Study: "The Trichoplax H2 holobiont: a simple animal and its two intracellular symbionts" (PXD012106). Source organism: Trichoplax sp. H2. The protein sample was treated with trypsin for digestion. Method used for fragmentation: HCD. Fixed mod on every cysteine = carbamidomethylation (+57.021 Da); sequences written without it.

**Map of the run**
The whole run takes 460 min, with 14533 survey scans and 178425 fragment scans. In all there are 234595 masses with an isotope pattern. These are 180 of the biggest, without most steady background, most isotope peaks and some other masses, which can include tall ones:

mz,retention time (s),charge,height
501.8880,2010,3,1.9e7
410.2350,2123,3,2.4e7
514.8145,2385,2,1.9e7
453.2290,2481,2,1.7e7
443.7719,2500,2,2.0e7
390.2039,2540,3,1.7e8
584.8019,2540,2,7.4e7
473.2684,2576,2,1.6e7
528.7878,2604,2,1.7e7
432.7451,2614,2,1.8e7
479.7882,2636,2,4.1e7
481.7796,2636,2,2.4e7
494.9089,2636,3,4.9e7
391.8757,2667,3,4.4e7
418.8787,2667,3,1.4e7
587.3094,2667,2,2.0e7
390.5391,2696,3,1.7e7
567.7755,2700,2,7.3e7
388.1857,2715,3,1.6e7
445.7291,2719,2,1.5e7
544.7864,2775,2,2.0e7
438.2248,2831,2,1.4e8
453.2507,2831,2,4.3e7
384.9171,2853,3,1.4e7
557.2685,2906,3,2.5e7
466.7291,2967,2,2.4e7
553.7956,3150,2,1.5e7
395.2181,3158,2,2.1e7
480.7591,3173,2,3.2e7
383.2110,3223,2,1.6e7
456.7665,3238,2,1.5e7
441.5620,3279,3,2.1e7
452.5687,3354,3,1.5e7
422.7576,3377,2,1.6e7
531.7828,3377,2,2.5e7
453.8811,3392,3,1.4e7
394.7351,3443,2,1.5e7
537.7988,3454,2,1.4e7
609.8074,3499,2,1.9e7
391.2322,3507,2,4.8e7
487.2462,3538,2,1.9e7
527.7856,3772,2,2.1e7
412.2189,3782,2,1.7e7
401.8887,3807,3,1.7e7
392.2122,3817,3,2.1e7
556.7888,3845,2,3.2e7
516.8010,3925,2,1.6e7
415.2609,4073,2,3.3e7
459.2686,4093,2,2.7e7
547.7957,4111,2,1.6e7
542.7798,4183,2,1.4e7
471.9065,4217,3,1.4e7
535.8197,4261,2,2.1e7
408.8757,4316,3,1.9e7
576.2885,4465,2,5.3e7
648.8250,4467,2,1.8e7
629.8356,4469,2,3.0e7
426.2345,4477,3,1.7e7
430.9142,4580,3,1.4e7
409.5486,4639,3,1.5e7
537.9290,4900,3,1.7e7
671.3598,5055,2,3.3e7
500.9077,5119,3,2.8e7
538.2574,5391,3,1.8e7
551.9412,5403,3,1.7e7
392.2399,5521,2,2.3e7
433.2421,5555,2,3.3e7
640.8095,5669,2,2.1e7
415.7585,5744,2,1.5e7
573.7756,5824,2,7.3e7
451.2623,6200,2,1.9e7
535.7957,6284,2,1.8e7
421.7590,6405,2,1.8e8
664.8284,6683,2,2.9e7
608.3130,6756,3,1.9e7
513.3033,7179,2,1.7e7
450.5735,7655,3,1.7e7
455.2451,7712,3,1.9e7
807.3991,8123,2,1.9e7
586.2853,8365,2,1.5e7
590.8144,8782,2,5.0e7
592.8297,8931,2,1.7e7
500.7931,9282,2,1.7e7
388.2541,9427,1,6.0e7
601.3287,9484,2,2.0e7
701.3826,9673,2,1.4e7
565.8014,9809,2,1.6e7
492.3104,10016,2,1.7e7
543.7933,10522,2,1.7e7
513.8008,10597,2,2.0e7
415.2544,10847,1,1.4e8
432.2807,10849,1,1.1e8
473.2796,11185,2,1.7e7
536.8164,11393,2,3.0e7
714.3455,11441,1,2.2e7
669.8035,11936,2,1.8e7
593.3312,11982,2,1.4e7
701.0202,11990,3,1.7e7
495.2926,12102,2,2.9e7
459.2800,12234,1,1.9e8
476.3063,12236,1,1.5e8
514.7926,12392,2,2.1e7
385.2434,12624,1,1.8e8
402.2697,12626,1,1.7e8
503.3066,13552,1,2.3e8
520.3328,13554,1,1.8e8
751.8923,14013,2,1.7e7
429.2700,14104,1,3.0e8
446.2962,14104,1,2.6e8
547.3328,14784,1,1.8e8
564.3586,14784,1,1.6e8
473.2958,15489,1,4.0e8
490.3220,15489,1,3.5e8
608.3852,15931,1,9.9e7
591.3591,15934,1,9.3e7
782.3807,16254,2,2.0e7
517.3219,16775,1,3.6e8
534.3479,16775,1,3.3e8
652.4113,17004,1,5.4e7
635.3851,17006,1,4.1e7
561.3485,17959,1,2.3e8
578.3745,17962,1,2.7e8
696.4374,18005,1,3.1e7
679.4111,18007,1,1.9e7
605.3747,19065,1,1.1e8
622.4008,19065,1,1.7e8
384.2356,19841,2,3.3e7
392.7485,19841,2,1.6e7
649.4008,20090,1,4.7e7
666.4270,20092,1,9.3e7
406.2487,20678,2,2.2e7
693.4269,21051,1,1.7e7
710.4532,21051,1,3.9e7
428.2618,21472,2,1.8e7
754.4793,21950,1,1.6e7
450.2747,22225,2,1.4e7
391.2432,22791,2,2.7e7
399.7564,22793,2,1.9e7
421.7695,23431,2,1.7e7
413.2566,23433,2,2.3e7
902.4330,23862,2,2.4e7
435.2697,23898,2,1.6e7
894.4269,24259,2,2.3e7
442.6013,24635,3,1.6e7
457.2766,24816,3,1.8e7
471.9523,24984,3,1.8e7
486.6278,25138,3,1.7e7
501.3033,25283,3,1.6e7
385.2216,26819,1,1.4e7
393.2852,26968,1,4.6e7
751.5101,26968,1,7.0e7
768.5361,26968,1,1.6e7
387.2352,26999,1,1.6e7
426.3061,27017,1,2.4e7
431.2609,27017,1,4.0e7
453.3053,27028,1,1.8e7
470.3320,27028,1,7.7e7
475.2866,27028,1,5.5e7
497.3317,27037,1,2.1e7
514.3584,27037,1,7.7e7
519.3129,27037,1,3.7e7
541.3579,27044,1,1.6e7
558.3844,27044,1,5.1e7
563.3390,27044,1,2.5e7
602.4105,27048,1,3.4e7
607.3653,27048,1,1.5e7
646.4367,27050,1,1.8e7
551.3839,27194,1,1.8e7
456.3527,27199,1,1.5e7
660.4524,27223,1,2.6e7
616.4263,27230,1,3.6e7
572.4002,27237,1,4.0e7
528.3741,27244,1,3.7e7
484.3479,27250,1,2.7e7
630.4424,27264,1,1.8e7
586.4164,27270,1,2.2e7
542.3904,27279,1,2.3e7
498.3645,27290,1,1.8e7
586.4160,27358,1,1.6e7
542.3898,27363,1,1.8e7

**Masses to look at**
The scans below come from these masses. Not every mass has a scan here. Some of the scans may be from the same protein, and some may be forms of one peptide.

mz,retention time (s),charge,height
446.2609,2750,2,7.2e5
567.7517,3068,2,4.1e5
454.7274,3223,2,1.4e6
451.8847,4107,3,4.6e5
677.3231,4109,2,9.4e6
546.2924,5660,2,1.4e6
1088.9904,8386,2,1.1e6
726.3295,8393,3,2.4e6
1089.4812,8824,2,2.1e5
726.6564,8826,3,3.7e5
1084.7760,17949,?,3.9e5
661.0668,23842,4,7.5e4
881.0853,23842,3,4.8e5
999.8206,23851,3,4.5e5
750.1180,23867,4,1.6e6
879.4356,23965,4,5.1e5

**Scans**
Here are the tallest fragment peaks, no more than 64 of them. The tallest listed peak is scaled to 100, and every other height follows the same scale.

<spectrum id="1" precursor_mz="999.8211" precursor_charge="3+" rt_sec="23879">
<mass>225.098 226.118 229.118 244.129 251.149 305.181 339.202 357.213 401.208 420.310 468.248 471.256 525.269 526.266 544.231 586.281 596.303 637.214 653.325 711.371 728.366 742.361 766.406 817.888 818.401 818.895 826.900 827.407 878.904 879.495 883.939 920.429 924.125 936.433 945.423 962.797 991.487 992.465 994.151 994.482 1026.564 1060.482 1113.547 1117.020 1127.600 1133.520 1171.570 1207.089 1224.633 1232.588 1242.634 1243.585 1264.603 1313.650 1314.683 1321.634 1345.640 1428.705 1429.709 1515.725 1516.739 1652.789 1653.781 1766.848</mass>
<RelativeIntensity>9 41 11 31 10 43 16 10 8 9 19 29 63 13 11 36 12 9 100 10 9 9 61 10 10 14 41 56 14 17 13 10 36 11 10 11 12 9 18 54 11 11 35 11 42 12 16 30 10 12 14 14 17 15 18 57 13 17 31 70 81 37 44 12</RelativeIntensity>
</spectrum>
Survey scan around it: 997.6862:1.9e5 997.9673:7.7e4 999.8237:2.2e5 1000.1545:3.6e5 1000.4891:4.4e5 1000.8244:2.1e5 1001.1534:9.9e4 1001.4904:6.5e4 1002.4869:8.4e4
Candidate: LDKNDADFVDVIHSDADTFLLGAGYGTK (prob. 99%)
From: Lipase domain-containing protein (TRIADDRAFT_57870, B3S1S7, Trichoplax adhaerens)
Assigned peaks:
- 225.098: internal-HS
- 229.118: b2
- 244.129: internal-DK
- 251.149: internal-IH
- 305.181: y3
- 339.202: b3-H2O
- 357.213: b3
- 468.248: y4
- 471.256: b4
- 525.269: y5
- 586.281: b5
- 596.303: y6
- 653.325: y7
- 766.406: y8
- 817.888: y16-H2O(2+)
- 818.401: y16-NH3(2+)
- 818.895: y16-NH3(2+) iso1
- 826.900: y16(2+)
- 827.407: y16(2+) iso1
- 879.495: y9
- 994.151: precursor-NH3(3+)
- 994.482: precursor-NH3(3+) iso1
- 1026.564: y10
- 1113.547: y21(2+)
- 1127.600: y11
- 1133.520: b10
- 1224.633: y12-H2O
- 1232.588: b11
- 1242.634: y12
- 1313.650: y13
- 1345.640: b12
- 1428.705: y14
- 1515.725: y15
- 1516.739: y15 iso1
- 1652.789: y16
- 1653.781: y16 iso1

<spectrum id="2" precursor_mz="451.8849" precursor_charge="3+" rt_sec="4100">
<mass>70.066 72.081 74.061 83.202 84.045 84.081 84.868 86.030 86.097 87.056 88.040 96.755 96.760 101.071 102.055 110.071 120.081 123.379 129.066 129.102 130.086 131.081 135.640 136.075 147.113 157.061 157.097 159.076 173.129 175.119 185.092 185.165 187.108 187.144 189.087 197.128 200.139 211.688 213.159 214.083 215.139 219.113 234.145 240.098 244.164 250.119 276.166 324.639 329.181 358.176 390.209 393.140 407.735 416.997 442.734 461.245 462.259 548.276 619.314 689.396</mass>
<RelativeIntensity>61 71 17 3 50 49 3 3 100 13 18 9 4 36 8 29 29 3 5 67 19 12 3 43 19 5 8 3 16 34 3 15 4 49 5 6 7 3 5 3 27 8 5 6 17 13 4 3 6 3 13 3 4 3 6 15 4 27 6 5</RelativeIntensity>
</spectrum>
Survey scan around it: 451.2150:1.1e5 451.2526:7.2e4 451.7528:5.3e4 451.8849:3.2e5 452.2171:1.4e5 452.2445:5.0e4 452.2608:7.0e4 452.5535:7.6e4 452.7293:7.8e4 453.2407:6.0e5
Candidate: TLNYDQASANTR (prob. 99%)
From: Lipase domain-containing protein (TRIADDRAFT_57870, B3S1S7, Trichoplax adhaerens)
Assigned peaks:
- 74.061: a1
- 84.045: Q-NH3 immonium
- 86.097: L/I immonium
- 87.056: N immonium
- 88.040: D immonium
- 101.071: Q immonium
- 136.075: Y immonium
- 175.119: y1
- 187.144: a2
- 197.128: b2-H2O
- 215.139: b2
- 276.166: y2
- 329.181: b3
- 390.209: y3
- 393.140: internal-NYD
- 461.245: y4
- 548.276: y5
- 619.314: y6

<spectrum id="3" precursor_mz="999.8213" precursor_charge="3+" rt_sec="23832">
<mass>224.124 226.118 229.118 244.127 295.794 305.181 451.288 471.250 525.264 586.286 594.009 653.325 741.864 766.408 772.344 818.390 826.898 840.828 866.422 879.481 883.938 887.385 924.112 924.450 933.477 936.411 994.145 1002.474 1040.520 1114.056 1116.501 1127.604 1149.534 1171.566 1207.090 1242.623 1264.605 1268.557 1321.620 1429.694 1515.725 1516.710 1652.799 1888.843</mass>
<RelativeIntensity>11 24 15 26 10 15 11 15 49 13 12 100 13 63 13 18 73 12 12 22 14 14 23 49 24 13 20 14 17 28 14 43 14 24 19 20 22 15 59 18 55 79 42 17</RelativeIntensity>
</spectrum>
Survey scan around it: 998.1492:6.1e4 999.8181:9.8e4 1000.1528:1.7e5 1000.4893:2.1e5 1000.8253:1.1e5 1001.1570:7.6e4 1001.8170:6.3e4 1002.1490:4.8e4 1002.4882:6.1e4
Same precursor as scan 1. Recurring here: scan 1's y7, y8, y9, y11, y12, y15, y16 and y16(2+).
Candidate: LDKNDADFVDVIHSDADTFLLGAGYGTK (prob. 90%)
From: Lipase domain-containing protein (TRIADDRAFT_57870, B3S1S7, Trichoplax adhaerens)
Assigned peaks:
- 229.118: b2
- 244.127: internal-DK
- 305.181: y3
- 471.250: b4
- 525.264: y5
- 586.286: b5
- 653.325: y7
- 741.864: b13(2+)
- 766.408: y8
- 772.344: b7
- 818.390: y16-NH3(2+)
- 826.898: y16(2+)
- 879.481: y9
- 924.450: y18-NH3(2+)
- 994.145: precursor-NH3(3+)
- 1127.604: y11
- 1242.623: y12
- 1515.725: y15
- 1652.799: y16

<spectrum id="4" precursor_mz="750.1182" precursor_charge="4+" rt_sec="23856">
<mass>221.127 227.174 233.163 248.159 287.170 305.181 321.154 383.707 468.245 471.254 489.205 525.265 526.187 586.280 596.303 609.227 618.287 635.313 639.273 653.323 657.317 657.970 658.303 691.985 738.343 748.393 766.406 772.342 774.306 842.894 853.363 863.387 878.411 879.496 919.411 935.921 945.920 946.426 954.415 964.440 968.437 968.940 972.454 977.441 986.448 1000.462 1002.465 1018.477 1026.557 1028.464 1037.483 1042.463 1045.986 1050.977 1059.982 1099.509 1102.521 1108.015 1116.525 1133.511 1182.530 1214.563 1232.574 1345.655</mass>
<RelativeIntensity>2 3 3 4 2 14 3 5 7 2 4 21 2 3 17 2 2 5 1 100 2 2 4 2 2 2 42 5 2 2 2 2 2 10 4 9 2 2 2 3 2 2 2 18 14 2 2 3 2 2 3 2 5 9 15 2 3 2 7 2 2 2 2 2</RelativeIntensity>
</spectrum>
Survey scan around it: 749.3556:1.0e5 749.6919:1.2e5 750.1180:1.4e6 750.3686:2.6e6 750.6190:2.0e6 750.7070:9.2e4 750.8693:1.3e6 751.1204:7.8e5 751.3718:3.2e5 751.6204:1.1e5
The same neutral mass as scan 3, in a different charge state and at about the same time. Recurring here: scan 3's b4, b5, b7, y3, y5, y7, y8 and y9.
Candidate: LDKNDADFVDVIHSDADTFLLGAGYGTK (prob. 99%)
From: Lipase domain-containing protein (TRIADDRAFT_57870, B3S1S7, Trichoplax adhaerens)
Assigned peaks:
- 227.174: internal-LL
- 248.159: y2
- 287.170: y3-H2O
- 305.181: y3
- 383.707: y8(2+)
- 468.245: y4
- 471.254: b4
- 525.265: y5
- 586.280: b5
- 596.303: y6
- 635.313: y7-H2O
- 653.323: y7
- 657.317: b6
- 657.970: b18(3+)
- 658.303: b18(3+) iso1
- 748.393: y8-H2O
- 766.406: y8
- 772.342: b7
- 842.894: b15(2+)
- 878.411: b16(2+)
- 879.496: y9
- 919.411: b8
- 935.921: b17(2+)
- 977.441: b18-H2O(2+)
- 986.448: b18(2+)
- 1000.462: b9-H2O
- 1018.477: b9
- 1026.557: y10
- 1050.977: b19-H2O(2+)
- 1059.982: b19(2+)
- 1108.015: b20-NH3(2+)
- 1116.525: b20(2+)
- 1133.511: b10
- 1214.563: b11-H2O
- 1232.574: b11
- 1345.655: b12

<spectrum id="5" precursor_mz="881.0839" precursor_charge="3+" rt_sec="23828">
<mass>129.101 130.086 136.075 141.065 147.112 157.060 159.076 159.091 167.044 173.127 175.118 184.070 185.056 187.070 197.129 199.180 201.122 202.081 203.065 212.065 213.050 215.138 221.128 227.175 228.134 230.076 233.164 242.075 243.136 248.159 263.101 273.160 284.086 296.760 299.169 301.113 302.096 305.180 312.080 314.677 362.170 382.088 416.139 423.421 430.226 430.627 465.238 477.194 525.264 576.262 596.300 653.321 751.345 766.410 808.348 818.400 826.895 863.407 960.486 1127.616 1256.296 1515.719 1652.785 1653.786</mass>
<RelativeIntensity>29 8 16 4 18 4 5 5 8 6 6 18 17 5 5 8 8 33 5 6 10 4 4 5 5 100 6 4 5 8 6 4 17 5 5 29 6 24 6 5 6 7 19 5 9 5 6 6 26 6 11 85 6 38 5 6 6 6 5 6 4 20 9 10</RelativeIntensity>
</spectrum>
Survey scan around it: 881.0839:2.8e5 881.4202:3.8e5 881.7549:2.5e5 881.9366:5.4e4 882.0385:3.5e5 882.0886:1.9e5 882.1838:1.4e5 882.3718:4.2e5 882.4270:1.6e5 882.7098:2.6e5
Relative to scan 1, this peptide measures about 356.21 Da lighter. The peaks in common include scan 1's y3, y5, y6, y7, y8, y15, y16 and y16(2+). Moved by the same mass: scan 1's b5 to 230.076 (b2 here).
Candidate: NDADFVDVIHSDADTFLLGAGYGTK (prob. 99%)
From: Lipase domain-containing protein (TRIADDRAFT_57870, B3S1S7, Trichoplax adhaerens)
Assigned peaks:
- 129.101: y1-H2O
- 130.086: y1-NH3
- 136.075: Y immonium
- 141.065: internal-GT-H2O
- 147.112: y1
- 159.076: internal-GT
- 185.056: internal-SD-H2O
- 187.070: internal-DA
- 199.180: internal-LL-CO
- 202.081: a2
- 203.065: internal-SD
- 212.065: b2-H2O
- 213.050: b2-NH3
- 227.175: internal-LL
- 230.076: b2
- 248.159: y2
- 263.101: internal-DF
- 284.086: b3-NH3
- 299.169: internal-LGAG
- 301.113: b3
- 302.096: internal-DAD
- 305.180: y3
- 362.170: internal-DFV
- 416.139: b4
- 477.194: internal-DFVD
- 525.264: y5
- 596.300: y6
- 653.321: y7
- 766.410: y8
- 808.348: b15(2+)
- 826.895: y16(2+)
- 1515.719: y15
- 1652.785: y16
- 1653.786: y16 iso1

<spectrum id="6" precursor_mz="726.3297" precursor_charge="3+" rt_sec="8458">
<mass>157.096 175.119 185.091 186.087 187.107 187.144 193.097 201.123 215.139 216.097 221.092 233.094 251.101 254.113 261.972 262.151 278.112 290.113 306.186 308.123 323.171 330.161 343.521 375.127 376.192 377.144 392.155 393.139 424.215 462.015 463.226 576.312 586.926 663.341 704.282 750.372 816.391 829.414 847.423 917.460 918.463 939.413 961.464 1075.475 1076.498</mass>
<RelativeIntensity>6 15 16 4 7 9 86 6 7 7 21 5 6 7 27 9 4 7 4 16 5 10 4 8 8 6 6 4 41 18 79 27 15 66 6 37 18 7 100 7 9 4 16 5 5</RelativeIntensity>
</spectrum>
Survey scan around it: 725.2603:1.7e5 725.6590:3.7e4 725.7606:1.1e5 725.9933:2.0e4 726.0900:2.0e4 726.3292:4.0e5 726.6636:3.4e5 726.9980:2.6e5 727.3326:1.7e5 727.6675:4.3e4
Candidate: GYSSSQTLDYNNPSSISNSR (prob. 99%)
From: Lipase domain-containing protein (TRIADDRAFT_57870, B3S1S7, Trichoplax adhaerens)
Assigned peaks:
- 157.096: internal-PS-CO
- 175.119: y1
- 185.091: internal-PS
- 187.144: internal-TL-CO
- 193.097: a2
- 201.123: internal-SI
- 215.139: internal-TL
- 216.097: internal-SQ
- 221.092: b2
- 251.101: internal-YS
- 262.151: y2
- 278.112: internal-YN
- 290.113: b3-H2O
- 308.123: b3
- 323.171: y6-H2O(2+)
- 376.192: y3
- 377.144: b4-H2O
- 392.155: internal-YNN
- 393.139: internal-DYN
- 424.215: y8(2+)
- 463.226: y4
- 576.312: y5
- 663.341: y6
- 750.372: y7
- 829.414: y8-H2O
- 847.423: y8
- 939.413: b9
- 961.464: y9

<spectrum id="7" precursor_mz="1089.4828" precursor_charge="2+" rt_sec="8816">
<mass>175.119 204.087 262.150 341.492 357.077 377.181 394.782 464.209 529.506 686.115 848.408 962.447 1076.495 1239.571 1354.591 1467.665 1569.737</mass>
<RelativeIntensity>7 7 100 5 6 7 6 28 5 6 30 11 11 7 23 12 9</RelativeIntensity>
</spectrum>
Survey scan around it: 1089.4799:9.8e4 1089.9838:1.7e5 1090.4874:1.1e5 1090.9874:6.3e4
Against scan 6, this peptide measures about 0.98 Da heavier. The peaks in common include that scan's y1 and y2. Shifted by that mass: scan 6's y3 to 377.181, y4 to 464.209, y8 to 848.408, y9 to 962.447.
Candidate: GYSSSQTLDYNNPSSISN(deam)SR (prob. 99%)
From: Lipase domain-containing protein (TRIADDRAFT_57870, B3S1S7, Trichoplax adhaerens)
Assigned peaks:
- 175.119: y1
- 262.150: y2
- 377.181: y3
- 464.209: y4
- 848.408: y8
- 962.447: y9
- 1076.495: y10
- 1239.571: y11
- 1354.591: y12
- 1467.665: y13

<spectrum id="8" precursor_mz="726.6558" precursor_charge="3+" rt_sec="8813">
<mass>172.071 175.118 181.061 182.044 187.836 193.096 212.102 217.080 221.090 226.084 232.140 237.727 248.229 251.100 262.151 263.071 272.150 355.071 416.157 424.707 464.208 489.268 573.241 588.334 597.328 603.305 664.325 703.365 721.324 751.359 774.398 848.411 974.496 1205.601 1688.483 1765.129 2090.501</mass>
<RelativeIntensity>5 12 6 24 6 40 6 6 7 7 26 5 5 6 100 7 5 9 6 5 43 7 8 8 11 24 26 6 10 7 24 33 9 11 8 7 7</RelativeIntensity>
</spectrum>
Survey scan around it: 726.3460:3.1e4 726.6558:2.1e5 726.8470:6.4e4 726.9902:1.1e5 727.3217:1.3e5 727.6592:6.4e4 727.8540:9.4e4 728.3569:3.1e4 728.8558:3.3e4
Same neutral mass as scan 7, at another charge and at about the same time. The peaks in common include that scan's y1, y2, y4 and y8.
Candidate: GYSSSQTLDYNNPSSISN(deam)SR (prob. 90%)
From: Lipase domain-containing protein (TRIADDRAFT_57870, B3S1S7, Trichoplax adhaerens)
Assigned peaks:
- 175.118: y1
- 193.096: a2
- 212.102: internal-NP
- 221.090: b2
- 251.100: internal-YS
- 262.151: y2
- 424.707: y8(2+)
- 464.208: y4
- 664.325: y6
- 751.359: y7
- 848.411: y8

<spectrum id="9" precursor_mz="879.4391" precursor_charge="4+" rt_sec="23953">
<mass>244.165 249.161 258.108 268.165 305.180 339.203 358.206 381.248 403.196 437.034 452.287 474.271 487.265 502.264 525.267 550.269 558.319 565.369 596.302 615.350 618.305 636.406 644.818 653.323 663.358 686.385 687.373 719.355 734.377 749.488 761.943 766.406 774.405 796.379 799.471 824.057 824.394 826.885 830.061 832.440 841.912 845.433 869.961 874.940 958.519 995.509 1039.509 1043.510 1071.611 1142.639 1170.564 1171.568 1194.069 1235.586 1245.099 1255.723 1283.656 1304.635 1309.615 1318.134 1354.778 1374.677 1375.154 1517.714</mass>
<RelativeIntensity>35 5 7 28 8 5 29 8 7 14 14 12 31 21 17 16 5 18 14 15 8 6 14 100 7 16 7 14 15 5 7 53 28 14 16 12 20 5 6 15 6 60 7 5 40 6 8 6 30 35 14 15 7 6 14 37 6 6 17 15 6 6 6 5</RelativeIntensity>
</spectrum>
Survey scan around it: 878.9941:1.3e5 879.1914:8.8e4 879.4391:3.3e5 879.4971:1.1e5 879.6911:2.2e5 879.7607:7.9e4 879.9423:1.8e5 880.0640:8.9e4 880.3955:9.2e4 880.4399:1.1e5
Candidate: STSIKLDKNDADFVDVIHSDADTFLLGAGYGTK selected as M+1 (prob. 90%)
From: Lipase domain-containing protein (TRIADDRAFT_57870, B3S1S7, Trichoplax adhaerens)
Assigned peaks:
- 258.108: b3-H2O
- 305.180: y3
- 525.267: y5
- 596.302: y6
- 644.818: b12(2+)
- 653.323: y7
- 766.406: y8
- 796.379: b22(3+)
- 826.885: y16(2+)
- 830.061: b23(3+)
- 874.940: b16(2+)
- 1043.510: b19(2+)
- 1194.069: b22(2+)
- 1235.586: b23-H2O(2+)
- 1309.615: b24-NH3(2+)
- 1318.134: b24(2+)
- 1374.677: b25(2+)

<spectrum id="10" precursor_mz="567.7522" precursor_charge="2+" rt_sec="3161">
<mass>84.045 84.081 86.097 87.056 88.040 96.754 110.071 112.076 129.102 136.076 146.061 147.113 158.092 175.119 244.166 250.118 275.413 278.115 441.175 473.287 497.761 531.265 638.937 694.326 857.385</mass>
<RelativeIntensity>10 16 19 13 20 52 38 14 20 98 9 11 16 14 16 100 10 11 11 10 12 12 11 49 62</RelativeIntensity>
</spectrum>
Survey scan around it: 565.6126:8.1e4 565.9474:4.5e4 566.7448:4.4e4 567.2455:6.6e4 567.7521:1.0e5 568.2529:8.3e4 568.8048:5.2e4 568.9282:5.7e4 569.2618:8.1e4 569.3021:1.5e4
Candidate: NYYYNNQR (prob. 98%)
From: Lipase domain-containing protein (TRIADDRAFT_57870, B3S1S7, Trichoplax adhaerens)
Assigned peaks:
- 84.045: Q-NH3 immonium
- 87.056: a1
- 136.076: Y immonium
- 158.092: y1-NH3
- 175.119: y1
- 250.118: a2
- 278.115: b2
- 441.175: b3
- 531.265: y4
- 694.326: y5
- 857.385: y6

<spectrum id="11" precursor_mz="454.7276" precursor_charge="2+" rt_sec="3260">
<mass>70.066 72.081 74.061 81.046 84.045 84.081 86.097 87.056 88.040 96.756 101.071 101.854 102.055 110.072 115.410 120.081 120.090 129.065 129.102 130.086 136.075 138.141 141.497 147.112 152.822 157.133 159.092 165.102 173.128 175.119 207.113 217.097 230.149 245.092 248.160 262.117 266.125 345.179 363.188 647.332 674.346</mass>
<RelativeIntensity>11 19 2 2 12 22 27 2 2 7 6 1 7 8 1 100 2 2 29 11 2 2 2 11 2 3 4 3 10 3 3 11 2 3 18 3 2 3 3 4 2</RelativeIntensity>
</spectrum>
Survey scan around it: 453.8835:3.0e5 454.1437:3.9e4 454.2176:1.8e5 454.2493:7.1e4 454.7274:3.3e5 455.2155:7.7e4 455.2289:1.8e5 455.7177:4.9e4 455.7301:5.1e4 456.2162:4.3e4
Candidate: FNGNIDTK (prob. 95%)
From: Lipase domain-containing protein (TRIADDRAFT_57870, B3S1S7, Trichoplax adhaerens)
Assigned peaks:
- 74.061: T immonium
- 84.081: K-NH3 immonium
- 86.097: L/I immonium
- 87.056: N immonium
- 88.040: D immonium
- 120.081: F immonium
- 129.102: y1-H2O
- 130.086: y1-NH3
- 147.112: y1
- 230.149: y2-H2O
- 245.092: b2-NH3
- 248.160: y2
- 262.117: b2
- 345.179: y3-H2O
- 363.188: y3
- 647.332: y6

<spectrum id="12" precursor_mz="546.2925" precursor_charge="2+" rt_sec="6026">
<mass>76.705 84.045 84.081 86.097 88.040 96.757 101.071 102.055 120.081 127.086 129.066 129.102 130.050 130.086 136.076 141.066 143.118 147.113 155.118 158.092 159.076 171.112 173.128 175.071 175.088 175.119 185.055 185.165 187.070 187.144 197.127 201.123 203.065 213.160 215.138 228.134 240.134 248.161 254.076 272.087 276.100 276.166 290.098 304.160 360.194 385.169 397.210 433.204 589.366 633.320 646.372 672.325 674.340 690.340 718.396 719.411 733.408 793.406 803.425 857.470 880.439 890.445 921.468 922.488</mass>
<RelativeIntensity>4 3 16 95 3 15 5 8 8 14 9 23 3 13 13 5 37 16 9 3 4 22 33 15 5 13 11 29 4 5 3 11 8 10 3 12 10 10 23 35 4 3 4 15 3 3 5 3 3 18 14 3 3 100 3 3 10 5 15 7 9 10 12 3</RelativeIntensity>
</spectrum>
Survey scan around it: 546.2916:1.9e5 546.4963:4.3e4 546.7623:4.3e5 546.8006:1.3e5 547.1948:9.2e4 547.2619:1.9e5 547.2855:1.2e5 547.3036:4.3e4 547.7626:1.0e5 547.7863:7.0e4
Candidate: VAGAM(ox)VGELTK (prob. 99%)
From: Lipase domain-containing protein (TRIADDRAFT_57870, B3S1S7, Trichoplax adhaerens)
Assigned peaks:
- 84.045: E-H2O immonium
- 84.081: K-NH3 immonium
- 86.097: L/I immonium
- 102.055: E immonium
- 129.102: y1-H2O
- 130.086: y1-NH3
- 143.118: a2
- 147.113: y1
- 171.112: b2
- 228.134: b3
- 248.161: y2
- 276.100: internal-GAM(ox)
- 397.210: y7(2+)
- 646.372: y6
- 793.406: y7
- 857.470: y9-CH4SO
- 921.468: y9

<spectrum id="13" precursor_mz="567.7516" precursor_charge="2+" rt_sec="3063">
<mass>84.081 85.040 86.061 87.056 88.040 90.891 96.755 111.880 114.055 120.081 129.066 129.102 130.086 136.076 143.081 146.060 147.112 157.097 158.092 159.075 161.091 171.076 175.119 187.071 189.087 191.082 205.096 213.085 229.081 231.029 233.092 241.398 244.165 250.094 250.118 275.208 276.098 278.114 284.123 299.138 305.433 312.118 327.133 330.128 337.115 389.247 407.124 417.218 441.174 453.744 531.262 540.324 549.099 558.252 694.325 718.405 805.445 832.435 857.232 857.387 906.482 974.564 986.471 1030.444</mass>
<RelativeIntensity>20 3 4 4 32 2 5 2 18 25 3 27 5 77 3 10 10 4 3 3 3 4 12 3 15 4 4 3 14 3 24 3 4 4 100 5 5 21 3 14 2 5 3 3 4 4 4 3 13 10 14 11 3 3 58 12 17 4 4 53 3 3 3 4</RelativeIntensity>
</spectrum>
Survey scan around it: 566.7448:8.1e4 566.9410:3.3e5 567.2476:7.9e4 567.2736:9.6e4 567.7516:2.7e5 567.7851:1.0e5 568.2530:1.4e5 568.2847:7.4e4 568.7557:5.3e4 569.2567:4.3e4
The same precursor as scan 10, but 2 min earlier. The peaks in common include that scan's b2, b3, y1, y4, y5 and y6.
Candidate: NYYYNNQR (prob. 99%)
From: Lipase domain-containing protein (TRIADDRAFT_57870, B3S1S7, Trichoplax adhaerens)
Assigned peaks:
- 87.056: a1
- 136.076: Y immonium
- 158.092: y1-NH3
- 175.119: y1
- 250.118: a2
- 278.114: b2
- 299.138: internal-YY-CO
- 327.133: internal-YY
- 417.218: y3
- 441.174: b3
- 531.262: y4
- 694.325: y5
- 857.387: y6

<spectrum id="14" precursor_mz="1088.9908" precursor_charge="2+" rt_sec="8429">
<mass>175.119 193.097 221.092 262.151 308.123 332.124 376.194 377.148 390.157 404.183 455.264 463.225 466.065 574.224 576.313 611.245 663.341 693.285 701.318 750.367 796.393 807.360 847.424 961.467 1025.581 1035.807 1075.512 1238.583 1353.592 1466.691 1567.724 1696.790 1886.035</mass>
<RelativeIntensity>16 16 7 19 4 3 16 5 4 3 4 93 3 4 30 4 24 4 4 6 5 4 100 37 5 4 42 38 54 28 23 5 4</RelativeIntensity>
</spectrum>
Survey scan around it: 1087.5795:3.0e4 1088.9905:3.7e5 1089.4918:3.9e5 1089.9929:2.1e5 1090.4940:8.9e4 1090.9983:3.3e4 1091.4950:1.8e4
Same neutral mass as scan 6, at another charge and at about the same time. Shared peaks include that scan's y2, y3, y4, y5, y6, y7, y8 and y9.
Candidate: GYSSSQTLDYNNPSSISNSR (prob. 99%)
From: Lipase domain-containing protein (TRIADDRAFT_57870, B3S1S7, Trichoplax adhaerens)
Assigned peaks:
- 175.119: y1
- 193.097: a2
- 221.092: b2
- 262.151: y2
- 308.123: b3
- 376.194: y3
- 377.148: b4-H2O
- 463.225: y4
- 576.313: y5
- 663.341: y6
- 693.285: b7-H2O
- 750.367: y7
- 847.424: y8
- 961.467: y9
- 1075.512: y10
- 1238.583: y11
- 1353.592: y12
- 1466.691: y13
- 1567.724: y14

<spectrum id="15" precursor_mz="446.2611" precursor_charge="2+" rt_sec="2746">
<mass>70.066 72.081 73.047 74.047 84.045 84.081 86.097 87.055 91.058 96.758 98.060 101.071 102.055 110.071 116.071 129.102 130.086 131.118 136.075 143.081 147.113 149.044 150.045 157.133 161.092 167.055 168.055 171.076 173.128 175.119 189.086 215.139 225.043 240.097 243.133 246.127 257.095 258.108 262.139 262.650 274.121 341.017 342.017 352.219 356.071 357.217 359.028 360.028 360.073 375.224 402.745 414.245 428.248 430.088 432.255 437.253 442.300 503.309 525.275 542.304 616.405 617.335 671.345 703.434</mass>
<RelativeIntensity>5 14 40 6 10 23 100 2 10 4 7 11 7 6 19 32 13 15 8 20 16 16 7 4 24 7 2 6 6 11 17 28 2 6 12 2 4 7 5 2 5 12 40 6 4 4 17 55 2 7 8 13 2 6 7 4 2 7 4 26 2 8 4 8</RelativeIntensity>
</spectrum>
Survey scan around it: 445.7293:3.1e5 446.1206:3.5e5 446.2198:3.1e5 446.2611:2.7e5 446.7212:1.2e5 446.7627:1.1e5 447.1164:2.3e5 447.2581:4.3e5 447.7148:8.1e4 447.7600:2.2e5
Candidate: STSIKLDK (prob. 99%)
From: Lipase domain-containing protein (TRIADDRAFT_57870, B3S1S7, Trichoplax adhaerens)
Assigned peaks:
- 84.081: K-NH3 immonium
- 86.097: L/I immonium
- 129.102: y1-H2O
- 130.086: y1-NH3
- 147.113: y1
- 161.092: a2
- 171.076: b2-H2O
- 189.086: b2
- 258.108: b3-H2O
- 262.139: y2
- 352.219: y6(2+)
- 357.217: y3-H2O
- 375.224: y3
- 402.745: y7(2+)
- 437.253: precursor-H2O(2+)
- 442.300: internal-SIKL
- 616.405: y5
- 703.434: y6

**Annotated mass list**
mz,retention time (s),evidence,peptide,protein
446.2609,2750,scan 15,STSIKLDK,Lipase domain-containing protein (B3S1S7)
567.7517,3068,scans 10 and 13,NYYYNNQR,Lipase domain-containing protein (B3S1S7)
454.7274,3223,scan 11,FNGNIDTK,Lipase domain-containing protein (B3S1S7)
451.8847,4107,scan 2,TLNYDQASANTR,Lipase domain-containing protein (B3S1S7)
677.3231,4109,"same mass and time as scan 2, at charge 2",TLNYDQASANTR,Lipase domain-containing protein (B3S1S7)
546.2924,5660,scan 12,VAGAM(ox)VGELTK,Lipase domain-containing protein (B3S1S7)
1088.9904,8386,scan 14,GYSSSQTLDYNNPSSISNSR,Lipase domain-containing protein (B3S1S7)
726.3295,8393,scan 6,GYSSSQTLDYNNPSSISNSR,Lipase domain-containing protein (B3S1S7)
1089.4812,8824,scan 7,GYSSSQTLDYNNPSSISN(deam)SR,Lipase domain-containing protein (B3S1S7)
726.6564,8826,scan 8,GYSSSQTLDYNNPSSISN(deam)SR,Lipase domain-containing protein (B3S1S7)
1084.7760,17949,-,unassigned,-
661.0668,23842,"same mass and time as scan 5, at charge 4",NDADFVDVIHSDADTFLLGAGYGTK,Lipase domain-containing protein (B3S1S7)
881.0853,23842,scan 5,NDADFVDVIHSDADTFLLGAGYGTK,Lipase domain-containing protein (B3S1S7)
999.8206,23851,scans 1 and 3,LDKNDADFVDVIHSDADTFLLGAGYGTK,Lipase domain-containing protein (B3S1S7)
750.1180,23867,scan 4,LDKNDADFVDVIHSDADTFLLGAGYGTK,Lipase domain-containing protein (B3S1S7)
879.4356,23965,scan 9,STSIKLDKNDADFVDVIHSDADTFLLGAGYGTK selected as M+1,Lipase domain-containing protein (B3S1S7)

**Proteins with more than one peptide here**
- Scans 1, 2, 3, 4, 5, 6, 7, 8, 9, 10, 11, 12, 13, 14 and 15: 9 peptides of Lipase domain-containing protein (TRIADDRAFT_57870, B3S1S7, Trichoplax adhaerens). These scans cover residues 39-66, 107-129, 177-209 and 304-311 of its 352 residues.